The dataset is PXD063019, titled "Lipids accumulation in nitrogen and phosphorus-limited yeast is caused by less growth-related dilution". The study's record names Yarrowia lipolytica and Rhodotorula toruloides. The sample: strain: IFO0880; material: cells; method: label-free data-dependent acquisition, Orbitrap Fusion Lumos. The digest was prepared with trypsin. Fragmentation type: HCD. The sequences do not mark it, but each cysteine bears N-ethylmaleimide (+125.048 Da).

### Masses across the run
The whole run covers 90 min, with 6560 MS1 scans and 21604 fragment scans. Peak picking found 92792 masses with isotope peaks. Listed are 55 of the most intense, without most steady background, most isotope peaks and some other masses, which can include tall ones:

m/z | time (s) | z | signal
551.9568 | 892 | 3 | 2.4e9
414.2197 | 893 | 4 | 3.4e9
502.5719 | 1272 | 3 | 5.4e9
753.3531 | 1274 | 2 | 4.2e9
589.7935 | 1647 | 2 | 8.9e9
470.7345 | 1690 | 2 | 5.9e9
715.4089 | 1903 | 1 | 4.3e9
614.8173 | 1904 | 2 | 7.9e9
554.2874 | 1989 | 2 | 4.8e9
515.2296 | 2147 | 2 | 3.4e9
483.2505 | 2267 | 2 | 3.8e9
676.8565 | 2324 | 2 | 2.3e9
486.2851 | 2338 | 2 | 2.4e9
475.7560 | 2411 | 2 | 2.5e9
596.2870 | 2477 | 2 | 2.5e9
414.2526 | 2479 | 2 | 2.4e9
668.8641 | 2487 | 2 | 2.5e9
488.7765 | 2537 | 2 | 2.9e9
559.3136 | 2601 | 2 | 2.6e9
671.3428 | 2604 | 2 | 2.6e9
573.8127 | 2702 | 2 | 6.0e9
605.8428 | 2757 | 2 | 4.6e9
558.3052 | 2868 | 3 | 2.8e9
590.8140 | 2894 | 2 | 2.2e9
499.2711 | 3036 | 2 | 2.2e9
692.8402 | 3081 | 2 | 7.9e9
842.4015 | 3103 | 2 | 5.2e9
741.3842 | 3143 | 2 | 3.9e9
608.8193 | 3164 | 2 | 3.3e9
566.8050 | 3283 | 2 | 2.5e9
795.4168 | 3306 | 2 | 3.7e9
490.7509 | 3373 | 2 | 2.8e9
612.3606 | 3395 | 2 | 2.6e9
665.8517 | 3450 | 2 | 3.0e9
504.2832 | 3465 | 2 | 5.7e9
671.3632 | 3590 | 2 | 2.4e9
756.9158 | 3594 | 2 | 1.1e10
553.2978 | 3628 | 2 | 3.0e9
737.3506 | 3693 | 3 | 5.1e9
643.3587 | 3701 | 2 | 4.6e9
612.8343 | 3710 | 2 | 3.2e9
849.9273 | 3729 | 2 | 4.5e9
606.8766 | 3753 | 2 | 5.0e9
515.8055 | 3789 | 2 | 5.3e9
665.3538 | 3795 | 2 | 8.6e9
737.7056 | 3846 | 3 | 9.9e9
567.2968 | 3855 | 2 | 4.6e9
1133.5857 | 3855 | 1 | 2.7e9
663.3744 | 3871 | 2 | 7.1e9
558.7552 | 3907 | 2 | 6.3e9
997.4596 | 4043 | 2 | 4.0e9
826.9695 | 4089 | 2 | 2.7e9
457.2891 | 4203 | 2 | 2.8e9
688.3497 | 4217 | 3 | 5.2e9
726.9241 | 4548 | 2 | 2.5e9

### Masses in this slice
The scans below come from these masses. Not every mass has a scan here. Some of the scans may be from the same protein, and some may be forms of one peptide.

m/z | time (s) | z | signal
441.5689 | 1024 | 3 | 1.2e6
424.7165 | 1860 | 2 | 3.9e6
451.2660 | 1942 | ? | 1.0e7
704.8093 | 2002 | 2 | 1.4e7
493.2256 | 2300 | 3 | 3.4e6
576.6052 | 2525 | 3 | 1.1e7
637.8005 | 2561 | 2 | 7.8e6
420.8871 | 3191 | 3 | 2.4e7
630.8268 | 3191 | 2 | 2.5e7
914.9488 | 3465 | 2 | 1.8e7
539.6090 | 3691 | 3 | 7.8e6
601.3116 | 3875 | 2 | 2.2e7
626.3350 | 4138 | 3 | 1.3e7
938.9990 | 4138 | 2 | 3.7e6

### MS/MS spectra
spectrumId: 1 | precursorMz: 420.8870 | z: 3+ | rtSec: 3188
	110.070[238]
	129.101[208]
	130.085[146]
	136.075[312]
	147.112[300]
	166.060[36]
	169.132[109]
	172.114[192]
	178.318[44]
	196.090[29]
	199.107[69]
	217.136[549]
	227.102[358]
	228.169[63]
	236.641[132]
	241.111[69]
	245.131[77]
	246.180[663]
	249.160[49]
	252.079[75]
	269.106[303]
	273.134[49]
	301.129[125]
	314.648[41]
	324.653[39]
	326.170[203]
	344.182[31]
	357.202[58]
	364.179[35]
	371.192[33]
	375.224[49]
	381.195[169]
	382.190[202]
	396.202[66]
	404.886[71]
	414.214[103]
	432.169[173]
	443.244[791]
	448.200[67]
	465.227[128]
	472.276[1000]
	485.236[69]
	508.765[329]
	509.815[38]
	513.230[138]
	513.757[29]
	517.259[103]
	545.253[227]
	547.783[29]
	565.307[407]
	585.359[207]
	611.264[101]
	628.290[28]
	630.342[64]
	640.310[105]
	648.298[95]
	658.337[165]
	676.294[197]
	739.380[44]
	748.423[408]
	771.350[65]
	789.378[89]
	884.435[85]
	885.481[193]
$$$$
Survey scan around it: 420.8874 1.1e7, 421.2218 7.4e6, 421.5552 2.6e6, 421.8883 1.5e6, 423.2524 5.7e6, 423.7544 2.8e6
Peptide call: MLMHYIPEVK 99%
Protein: Aconitate hydratase (Rt10032_c11g4609, A0A511KJN2)
Marked peaks: y1 (147.11) | y2 (246.18) | y3 (375.22) | y4 (472.28) | y4++ (236.64) | y5 (585.36) | y6 (748.42) | y7 (885.48) | y7++ (443.24) | y8++ (508.77) | y9++ (565.31) | b2 (245.13) | b4 (513.23) | b5 (676.29) | b6 (789.38) | y1-H2O (129.10) | y1-NH3 (130.09) | y2-H2O (228.17) | a2 (217.14) | a4 (485.24) | a5 (648.30) | internal PE-CO (199.11) | internal PE (227.10) | internal MH-CO (241.11) | internal MH (269.11) | internal HY-CO (273.13) | internal HY (301.13) | internal PEV (326.17) | internal LMH (382.19) | internal HYI (414.21) | internal MHY (432.17) | internal LMHY (545.25) | immonium H (110.07) | immonium Y (136.08)

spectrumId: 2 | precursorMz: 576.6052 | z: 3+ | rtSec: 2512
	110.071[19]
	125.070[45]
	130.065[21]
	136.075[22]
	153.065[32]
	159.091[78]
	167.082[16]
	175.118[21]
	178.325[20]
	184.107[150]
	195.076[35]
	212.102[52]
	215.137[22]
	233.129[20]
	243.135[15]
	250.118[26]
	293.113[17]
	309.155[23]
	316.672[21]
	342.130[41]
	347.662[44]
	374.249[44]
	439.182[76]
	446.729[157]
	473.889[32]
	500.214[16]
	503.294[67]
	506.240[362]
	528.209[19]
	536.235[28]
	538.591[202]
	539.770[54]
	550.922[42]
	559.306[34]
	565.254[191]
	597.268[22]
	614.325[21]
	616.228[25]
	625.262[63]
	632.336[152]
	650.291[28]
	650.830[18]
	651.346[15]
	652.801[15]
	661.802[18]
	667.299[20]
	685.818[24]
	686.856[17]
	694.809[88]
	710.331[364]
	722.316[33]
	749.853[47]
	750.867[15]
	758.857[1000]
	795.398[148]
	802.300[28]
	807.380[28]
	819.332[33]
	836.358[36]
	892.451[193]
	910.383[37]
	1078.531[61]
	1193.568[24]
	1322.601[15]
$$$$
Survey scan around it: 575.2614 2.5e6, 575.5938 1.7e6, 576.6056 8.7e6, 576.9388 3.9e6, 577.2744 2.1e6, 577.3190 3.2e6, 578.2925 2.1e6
Peptide call: NPPPEDWPYEEARK 99%
Protein: Flap endonuclease 1 (FGENESH: predicted gene_14.64, A0A0K3CNS9)
Marked peaks: y3 (374.25) | y4 (503.29) | y5 (632.34) | y5++ (316.67) | y6 (795.40) | y7 (892.45) | y7++ (446.73) | y8 (1078.53) | y8++ (539.77) | y9 (1193.57) | y10 (1322.60) | y10++ (661.80) | y11++ (710.33) | y11+++ (473.89) | y12++ (758.86) | y12+++ (506.24) | y13++ (807.38) | y13+++ (538.59) | b2 (212.10) | b3 (309.16) | b7 (836.36) | y5-H2O (614.33) | y10-H2O++ (652.80) | y12-H2O++ (749.85) | b2-NH3 (195.08) | b7-NH3 (819.33) | a2 (184.11) | internal YE (293.11) | internal PED (342.13) | internal PPED (439.18) | internal PEDW (528.21) | internal PPPED (536.24) | internal PPEDW (625.26) | internal PPPEDW (722.32) | immonium Y (136.08) | immonium W (159.09)

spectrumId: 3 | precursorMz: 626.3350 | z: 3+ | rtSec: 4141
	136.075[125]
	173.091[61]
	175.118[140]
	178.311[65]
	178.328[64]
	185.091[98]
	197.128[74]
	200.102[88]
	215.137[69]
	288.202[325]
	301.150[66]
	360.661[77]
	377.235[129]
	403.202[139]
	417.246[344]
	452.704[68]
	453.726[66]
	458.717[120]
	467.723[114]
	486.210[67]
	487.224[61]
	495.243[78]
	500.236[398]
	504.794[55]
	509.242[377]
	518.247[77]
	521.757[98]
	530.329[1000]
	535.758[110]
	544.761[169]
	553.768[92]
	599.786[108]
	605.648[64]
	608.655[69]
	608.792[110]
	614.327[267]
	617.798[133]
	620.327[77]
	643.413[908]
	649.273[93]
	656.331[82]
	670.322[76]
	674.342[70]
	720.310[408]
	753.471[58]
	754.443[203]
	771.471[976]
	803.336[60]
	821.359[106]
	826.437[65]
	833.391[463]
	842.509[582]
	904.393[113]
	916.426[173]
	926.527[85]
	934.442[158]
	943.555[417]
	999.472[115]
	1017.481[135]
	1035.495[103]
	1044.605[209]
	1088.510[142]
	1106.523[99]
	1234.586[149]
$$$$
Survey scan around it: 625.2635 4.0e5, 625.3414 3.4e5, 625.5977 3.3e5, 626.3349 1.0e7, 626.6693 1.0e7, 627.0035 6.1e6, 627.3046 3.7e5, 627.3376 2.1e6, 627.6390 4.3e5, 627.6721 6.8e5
Peptide call: YGHQYALTTAQLLELR 99%
Protein: BY PROTMAP: gi|472582361|gb|EMS20053.1| CCCH zinc finger DNA binding protein [Rhodosporidium toruloides NP11] gi|647400265|emb|CDR45576.1| RHTO0S11e02146g1_1 [Rhodosporidium toruloides] (FGENESH: predicted gene_3.77, A0A0K3CB51)
Marked peaks: y1 (175.12) | y2 (288.20) | y3 (417.25) | y4 (530.33) | y5 (643.41) | y6 (771.47) | y7 (842.51) | y8 (943.56) | y9 (1044.61) | b4 (486.21) | b5 (649.27) | b6 (720.31) | b6++ (360.66) | b7 (833.39) | b8 (934.44) | b8++ (467.72) | b9 (1035.50) | b9++ (518.25) | b10 (1106.52) | b10++ (553.77) | b11 (1234.59) | b11++ (617.80) | b12++ (674.34) | y6-H2O (753.47) | y6-NH3 (754.44) | y6-H2O++ (377.24) | y8-NH3 (926.53) | b8-H2O (916.43) | b8-H2O++ (458.72) | b9-H2O (1017.48) | b9-H2O++ (509.24) | b10-H2O (1088.51) | b10-H2O++ (544.76) | b11-H2O++ (608.79) | p-H2O+++ (620.33) | internal TA (173.09) | internal LT-H2O (197.13) | internal AQ (200.10) | internal LT (215.14) | internal TAQ (301.15) | immonium Y (136.08)

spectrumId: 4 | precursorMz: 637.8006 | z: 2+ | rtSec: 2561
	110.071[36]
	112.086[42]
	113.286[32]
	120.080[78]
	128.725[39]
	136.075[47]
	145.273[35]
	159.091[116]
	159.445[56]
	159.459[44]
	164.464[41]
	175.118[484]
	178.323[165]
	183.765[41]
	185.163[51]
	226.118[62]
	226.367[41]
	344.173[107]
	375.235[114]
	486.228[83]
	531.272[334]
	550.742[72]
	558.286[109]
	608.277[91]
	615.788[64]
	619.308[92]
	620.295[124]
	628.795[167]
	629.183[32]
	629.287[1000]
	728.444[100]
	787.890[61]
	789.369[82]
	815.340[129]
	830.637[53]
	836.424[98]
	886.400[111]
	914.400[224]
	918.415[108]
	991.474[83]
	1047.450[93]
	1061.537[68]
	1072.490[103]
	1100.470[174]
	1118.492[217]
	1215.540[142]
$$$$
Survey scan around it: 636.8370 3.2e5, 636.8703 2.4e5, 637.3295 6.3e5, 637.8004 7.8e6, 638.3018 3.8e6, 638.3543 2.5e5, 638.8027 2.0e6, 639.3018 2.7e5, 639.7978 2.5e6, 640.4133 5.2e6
Peptide call: RAEETCVWR 98%
Protein: BY PROTMAP: gi|472588457|gb|EMS25929.1| CRAL/TRIO domain-containing protein [Rhodosporidium toruloides NP11] gi|647396249|emb|CDR38273.1| RHTO0S03e07294g1_1 [Rhodosporidium toruloides] (FGENESH: predicted gene_1.565, A0A0K3C4X5)
Marked peaks: y1 (175.12) | y5 (789.37) | y6 (918.42) | y7 (1047.45) | y8 (1118.49) | b4 (486.23) | b6 (815.34) | b7 (914.40) | b8 (1100.47) | b8++ (550.74) | y2-NH3 (344.17) | a7 (886.40) | a8 (1072.49) | p-H2O++ (628.80) | p-NH3++ (629.29) | immonium R-NH3 (112.09) | immonium W (159.09)

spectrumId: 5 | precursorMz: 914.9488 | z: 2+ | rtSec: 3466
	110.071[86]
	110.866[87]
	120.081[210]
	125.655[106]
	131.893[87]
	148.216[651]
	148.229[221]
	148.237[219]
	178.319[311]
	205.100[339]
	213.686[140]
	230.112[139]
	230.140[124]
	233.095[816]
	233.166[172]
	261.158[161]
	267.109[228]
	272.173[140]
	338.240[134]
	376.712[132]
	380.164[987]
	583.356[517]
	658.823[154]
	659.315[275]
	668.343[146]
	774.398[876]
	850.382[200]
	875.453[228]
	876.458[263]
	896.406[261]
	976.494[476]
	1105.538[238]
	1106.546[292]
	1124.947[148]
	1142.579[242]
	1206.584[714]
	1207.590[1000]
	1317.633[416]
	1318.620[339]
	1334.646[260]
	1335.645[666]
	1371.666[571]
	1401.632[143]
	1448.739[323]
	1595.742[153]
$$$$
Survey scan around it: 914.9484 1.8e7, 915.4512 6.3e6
Peptide call: TMFIQTETTPNTDSLK at M+2 99%
Protein: a variant or close relative of Aconitate hydratase (Rt10032_c11g4609, A0A511KJN2)
Marked peaks: y7 (774.40) | y8 (875.45) | y9 (976.49) | y10 (1105.54) | y11 (1206.58) | y12 (1334.65) | b2 (233.10) | b3 (380.16) | y12-H2O++ (658.82) | y12-NH3++ (659.32) | a2 (205.10) | internal QT (230.11) | internal FI-CO (233.17) | internal FI (261.16) | immonium F (120.08) | y8 isotope (876.46) | y10 isotope (1106.55) | y11 isotope (1207.59) | y12 isotope (1335.65)

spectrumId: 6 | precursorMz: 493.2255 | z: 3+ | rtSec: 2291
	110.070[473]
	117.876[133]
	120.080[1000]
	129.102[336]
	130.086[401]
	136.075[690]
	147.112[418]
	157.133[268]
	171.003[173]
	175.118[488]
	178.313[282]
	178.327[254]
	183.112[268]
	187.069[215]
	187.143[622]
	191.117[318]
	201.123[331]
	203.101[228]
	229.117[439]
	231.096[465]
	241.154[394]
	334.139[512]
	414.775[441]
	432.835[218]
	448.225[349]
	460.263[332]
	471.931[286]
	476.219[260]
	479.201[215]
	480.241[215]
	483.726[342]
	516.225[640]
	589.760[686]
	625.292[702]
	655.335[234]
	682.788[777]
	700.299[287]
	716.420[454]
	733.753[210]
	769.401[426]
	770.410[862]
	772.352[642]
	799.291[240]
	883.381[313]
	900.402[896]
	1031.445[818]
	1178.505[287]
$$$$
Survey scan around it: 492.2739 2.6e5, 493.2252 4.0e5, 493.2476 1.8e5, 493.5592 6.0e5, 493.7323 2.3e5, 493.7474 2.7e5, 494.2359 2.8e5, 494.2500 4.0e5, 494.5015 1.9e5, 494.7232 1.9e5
Peptide call: LDAFMQEEETHK 99%
Protein: Putative ATP-binding cassette ABC transporter (FGENESH: predicted gene_6.318, A0A0K3CG85)
Marked peaks: y1 (147.11) | y6 (772.35) | y7 (900.40) | y8 (1031.45) | y8++ (516.23) | y9 (1178.51) | y9++ (589.76) | y11++ (682.79) | b2 (229.12) | y1-H2O (129.10) | y1-NH3 (130.09) | y7-NH3 (883.38) | a2 (201.12) | internal DA (187.07) | internal ET-CO (203.10) | internal ET (231.10) | internal DAF (334.14) | immonium H (110.07) | immonium F (120.08)

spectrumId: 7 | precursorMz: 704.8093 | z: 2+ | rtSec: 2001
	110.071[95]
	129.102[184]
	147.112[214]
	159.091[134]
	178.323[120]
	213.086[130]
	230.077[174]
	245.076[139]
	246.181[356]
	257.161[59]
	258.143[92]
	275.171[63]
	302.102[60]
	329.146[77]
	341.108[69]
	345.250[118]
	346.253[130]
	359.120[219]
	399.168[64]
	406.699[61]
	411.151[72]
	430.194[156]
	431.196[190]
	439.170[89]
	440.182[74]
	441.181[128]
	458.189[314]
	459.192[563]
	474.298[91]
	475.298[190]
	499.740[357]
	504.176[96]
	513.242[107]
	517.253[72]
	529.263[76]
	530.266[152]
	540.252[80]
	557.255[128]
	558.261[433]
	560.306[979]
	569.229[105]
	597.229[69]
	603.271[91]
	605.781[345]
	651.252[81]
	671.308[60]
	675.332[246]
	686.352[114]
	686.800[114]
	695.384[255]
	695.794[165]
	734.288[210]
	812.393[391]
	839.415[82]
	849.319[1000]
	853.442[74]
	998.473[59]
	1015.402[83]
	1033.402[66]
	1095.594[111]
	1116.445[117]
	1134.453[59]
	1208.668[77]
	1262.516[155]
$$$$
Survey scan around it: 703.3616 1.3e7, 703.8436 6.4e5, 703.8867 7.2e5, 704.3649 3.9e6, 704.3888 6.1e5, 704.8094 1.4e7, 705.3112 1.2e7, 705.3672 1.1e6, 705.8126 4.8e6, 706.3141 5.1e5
Peptide call: [Gln->pyro-Glu]-QSPDWHDPSTQK 99%
Protein: Putative ATP-binding cassette ABC transporter (FGENESH: predicted gene_6.318, A0A0K3CG85)
Marked peaks: y1 (147.11) | y2 (275.17) | y5 (560.31) | y6 (675.33) | y7 (812.39) | y7++ (406.70) | y8 (998.47) | y8++ (499.74) | y9++ (557.26) | y10++ (605.78) | b4 (411.15) | b5 (597.23) | b6 (734.29) | b7 (849.32) | b9 (1033.40) | b10 (1134.45) | b11 (1262.52) | y1-H2O (129.10) | y2-H2O (257.16) | y2-NH3 (258.14) | b9-H2O (1015.40) | b10-H2O (1116.45) | internal PD (213.09) | internal PDW (399.17) | internal PDWHD (651.25) | immonium H (110.07) | immonium W (159.09)

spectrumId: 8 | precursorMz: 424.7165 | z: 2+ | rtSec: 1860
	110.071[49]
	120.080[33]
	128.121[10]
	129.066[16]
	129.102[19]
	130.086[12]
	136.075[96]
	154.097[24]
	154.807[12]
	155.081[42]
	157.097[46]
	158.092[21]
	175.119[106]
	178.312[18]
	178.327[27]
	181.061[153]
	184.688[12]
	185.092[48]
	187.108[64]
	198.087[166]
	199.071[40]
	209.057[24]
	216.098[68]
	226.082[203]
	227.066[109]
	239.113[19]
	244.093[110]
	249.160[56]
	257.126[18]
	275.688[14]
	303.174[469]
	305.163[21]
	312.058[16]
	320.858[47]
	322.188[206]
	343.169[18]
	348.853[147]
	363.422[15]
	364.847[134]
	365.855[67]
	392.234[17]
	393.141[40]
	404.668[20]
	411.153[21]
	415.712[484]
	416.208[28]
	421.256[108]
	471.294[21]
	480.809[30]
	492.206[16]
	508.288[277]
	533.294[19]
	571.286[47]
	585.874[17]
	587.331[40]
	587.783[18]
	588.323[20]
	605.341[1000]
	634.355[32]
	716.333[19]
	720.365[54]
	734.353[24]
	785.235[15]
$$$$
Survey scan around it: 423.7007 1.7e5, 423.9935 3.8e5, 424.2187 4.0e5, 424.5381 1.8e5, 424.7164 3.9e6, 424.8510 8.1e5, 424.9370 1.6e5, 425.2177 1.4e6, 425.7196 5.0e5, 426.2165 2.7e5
Peptide call: QDPSVFR 99%
Protein: Putative ATP-binding cassette ABC transporter (FGENESH: predicted gene_6.318, A0A0K3CG85)
Marked peaks: y1 (175.12) | y2 (322.19) | y3 (421.26) | y4 (508.29) | y5 (605.34) | y5++ (303.17) | y6 (720.37) | b2 (244.09) | y1-NH3 (158.09) | y2-NH3 (305.16) | y5-H2O (587.33) | b2-H2O (226.08) | b2-NH3 (227.07) | b4-NH3 (411.15) | a2 (216.10) | p-H2O++ (415.71) | p-NH3++ (416.21) | internal PS-CO (157.10) | internal PS (185.09) | internal SV (187.11) | immonium F (120.08)

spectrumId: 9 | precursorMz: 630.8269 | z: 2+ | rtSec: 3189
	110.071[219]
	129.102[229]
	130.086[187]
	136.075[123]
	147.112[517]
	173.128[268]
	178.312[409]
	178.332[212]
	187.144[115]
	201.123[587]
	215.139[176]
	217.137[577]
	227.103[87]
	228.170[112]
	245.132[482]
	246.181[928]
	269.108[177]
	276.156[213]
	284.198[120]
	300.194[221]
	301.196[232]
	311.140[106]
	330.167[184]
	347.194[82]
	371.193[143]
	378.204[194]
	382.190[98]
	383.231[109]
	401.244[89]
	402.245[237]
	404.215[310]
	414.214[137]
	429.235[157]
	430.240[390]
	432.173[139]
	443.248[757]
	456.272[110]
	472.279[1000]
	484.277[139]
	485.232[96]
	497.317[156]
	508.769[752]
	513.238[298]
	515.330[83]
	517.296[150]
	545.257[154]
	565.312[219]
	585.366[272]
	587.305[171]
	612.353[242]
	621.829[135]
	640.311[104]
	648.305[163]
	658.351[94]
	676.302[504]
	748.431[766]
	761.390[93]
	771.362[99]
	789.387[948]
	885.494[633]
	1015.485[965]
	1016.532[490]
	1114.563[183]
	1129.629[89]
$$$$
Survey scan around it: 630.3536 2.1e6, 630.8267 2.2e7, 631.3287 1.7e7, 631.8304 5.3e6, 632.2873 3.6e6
Same neutral mass as scan 1, in a different charge state and at about the same time. The peaks in common include scan 1's y2, y4, y5, y6, y7, y7++, y8++ and y9++.
Peptide call: MLMHYIPEVK 99%
Protein: Aconitate hydratase (Rt10032_c11g4609, A0A511KJN2)
Marked peaks: y1 (147.11) | y2 (246.18) | y4 (472.28) | y5 (585.37) | y6 (748.43) | y7 (885.49) | y7++ (443.25) | y8 (1016.53) | y8++ (508.77) | y9 (1129.63) | y9++ (565.31) | b2 (245.13) | b4 (513.24) | b5 (676.30) | b6 (789.39) | b8 (1015.49) | b9 (1114.56) | y1-H2O (129.10) | y1-NH3 (130.09) | y2-H2O (228.17) | b6-H2O (771.36) | a2 (217.14) | a5 (648.31) | a6 (761.39) | p-H2O++ (621.83) | internal PE (227.10) | internal MH (269.11) | internal HYI (414.21) | internal MHY (432.17) | internal LMHY (545.26) | immonium H (110.07) | immonium Y (136.08)

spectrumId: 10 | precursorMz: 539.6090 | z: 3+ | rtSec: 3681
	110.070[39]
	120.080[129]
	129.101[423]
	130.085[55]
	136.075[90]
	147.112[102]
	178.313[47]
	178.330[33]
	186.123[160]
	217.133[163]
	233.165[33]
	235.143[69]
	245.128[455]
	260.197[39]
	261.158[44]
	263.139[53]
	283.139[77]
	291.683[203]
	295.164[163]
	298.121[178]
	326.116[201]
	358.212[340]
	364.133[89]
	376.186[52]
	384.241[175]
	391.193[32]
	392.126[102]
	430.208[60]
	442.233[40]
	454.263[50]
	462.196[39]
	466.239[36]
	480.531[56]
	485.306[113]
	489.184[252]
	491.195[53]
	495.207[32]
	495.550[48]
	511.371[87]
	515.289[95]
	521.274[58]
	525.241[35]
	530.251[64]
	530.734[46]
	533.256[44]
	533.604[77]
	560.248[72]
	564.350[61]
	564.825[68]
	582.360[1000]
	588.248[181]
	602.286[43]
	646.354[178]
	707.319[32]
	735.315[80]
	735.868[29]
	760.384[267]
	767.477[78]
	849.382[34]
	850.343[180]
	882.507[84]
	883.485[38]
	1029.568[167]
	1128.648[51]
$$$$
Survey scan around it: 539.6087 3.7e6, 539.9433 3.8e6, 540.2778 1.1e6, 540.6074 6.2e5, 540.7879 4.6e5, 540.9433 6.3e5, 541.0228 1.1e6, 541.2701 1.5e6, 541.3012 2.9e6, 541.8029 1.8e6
Peptide call: PCYVFDGKPPQLK 99%
Protein: Flap endonuclease 1 (FGENESH: predicted gene_14.64, A0A0K3CNS9)
Marked peaks: y1 (147.11) | y2 (260.20) | y4 (485.31) | y5 (582.36) | y5++ (291.68) | y7 (767.48) | y7++ (384.24) | y8 (882.51) | y9 (1029.57) | y9++ (515.29) | y10 (1128.65) | y10++ (564.83) | y11++ (646.35) | y12++ (760.38) | b2 (326.12) | b3 (489.18) | b4 (588.25) | b5 (735.32) | b6 (850.34) | y1-H2O (129.10) | y1-NH3 (130.09) | a2 (298.12) | a5 (707.32) | p-H2O+++ (533.60) | internal GK (186.12) | internal YV-CO (235.14) | internal YV (263.14) | internal CY-CO (364.13) | internal CY (392.13) | internal CYV (491.20) | immonium F (120.08) | immonium Y (136.08)

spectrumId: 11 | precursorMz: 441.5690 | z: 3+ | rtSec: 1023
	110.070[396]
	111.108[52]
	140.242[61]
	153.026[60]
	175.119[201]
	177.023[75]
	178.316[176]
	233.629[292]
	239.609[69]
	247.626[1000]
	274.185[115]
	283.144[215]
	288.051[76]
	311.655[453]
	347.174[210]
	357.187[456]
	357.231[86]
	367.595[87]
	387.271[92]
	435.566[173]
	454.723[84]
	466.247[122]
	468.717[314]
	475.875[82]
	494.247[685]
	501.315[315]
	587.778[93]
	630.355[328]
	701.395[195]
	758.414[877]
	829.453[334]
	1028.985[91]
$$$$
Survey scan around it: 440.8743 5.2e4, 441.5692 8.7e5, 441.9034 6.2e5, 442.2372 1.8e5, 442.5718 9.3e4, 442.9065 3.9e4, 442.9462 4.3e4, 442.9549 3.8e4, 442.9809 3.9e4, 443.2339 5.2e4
Peptide call: RAEHAGAENLVR 99%
Protein: Putative ATP-binding cassette ABC transporter (FGENESH: predicted gene_6.318, A0A0K3CG85)
Marked peaks: y1 (175.12) | y2 (274.19) | y3 (387.27) | y4 (501.32) | y5 (630.36) | y6 (701.40) | y7 (758.41) | y8 (829.45) | b3 (357.19) | b4 (494.25) | b4++ (247.63) | b5++ (283.14) | b6++ (311.66) | b7++ (347.17) | b9++ (468.72) | p-H2O+++ (435.57) | immonium H (110.07)

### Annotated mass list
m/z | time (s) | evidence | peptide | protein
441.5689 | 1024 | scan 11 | RAEHAGAENLVR | Putative ATP-binding cassette ABC transporter (A0A0K3CG85)
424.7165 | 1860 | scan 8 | QDPSVFR | Putative ATP-binding cassette ABC transporter (A0A0K3CG85)
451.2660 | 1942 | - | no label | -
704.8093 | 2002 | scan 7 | [Gln->pyro-Glu]-QSPDWHDPSTQK | Putative ATP-binding cassette ABC transporter (A0A0K3CG85)
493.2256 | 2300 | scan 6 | LDAFMQEEETHK | Putative ATP-binding cassette ABC transporter (A0A0K3CG85)
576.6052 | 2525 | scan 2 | NPPPEDWPYEEARK | Flap endonuclease 1 (A0A0K3CNS9)
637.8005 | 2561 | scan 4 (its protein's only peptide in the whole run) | RAEETCVWR | BY PROTMAP: gi|472588457|gb|EMS25929.1| CRAL/TRIO domain-containing protein [Rhodosporidium toruloides NP11] gi|647396249|emb|CDR38273.1| RHTO0S03e07294g1_1 [Rhodosporidium toruloides] (A0A0K3C4X5) (rests on one peptide)
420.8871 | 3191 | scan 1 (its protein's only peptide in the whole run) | MLMHYIPEVK | Aconitate hydratase (A0A511KJN2) (rests on one peptide)
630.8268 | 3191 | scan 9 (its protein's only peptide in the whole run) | MLMHYIPEVK | Aconitate hydratase (A0A511KJN2) (rests on one peptide)
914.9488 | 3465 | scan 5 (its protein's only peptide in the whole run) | TMFIQTETTPNTDSLK at M+2 | a variant or close relative of Aconitate hydratase (A0A511KJN2) (rests on one peptide)
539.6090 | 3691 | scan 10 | PCYVFDGKPPQLK | Flap endonuclease 1 (A0A0K3CNS9)
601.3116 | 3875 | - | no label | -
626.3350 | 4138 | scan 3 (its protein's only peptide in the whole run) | YGHQYALTTAQLLELR | BY PROTMAP: gi|472582361|gb|EMS20053.1| CCCH zinc finger DNA binding protein [Rhodosporidium toruloides NP11] gi|647400265|emb|CDR45576.1| RHTO0S11e02146g1_1 [Rhodosporidium toruloides] (A0A0K3CB51) (rests on one peptide)
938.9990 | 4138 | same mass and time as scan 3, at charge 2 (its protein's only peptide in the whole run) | YGHQYALTTAQLLELR | BY PROTMAP: gi|472582361|gb|EMS20053.1| CCCH zinc finger DNA binding protein [Rhodosporidium toruloides NP11] gi|647400265|emb|CDR45576.1| RHTO0S11e02146g1_1 [Rhodosporidium toruloides] (A0A0K3CB51) (rests on one peptide)

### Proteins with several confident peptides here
- Scans 1, 5 and 9: 2 peptides of Aconitate hydratase (Rt10032_c11g4609, A0A511KJN2) or of its close relatives.
- Scans 2 and 10: 2 peptides of Flap endonuclease 1 (FGENESH: predicted gene_14.64, A0A0K3CNS9). These scans cover residues 82-94 and 269-282 of its 382 residues.
- Scans 6, 7, 8 and 11: 4 peptides of Putative ATP-binding cassette ABC transporter (FGENESH: predicted gene_6.318, A0A0K3CG85). These scans cover residues 112-123, 769-780, 812-818 and 1909-1920 of its 2179 residues.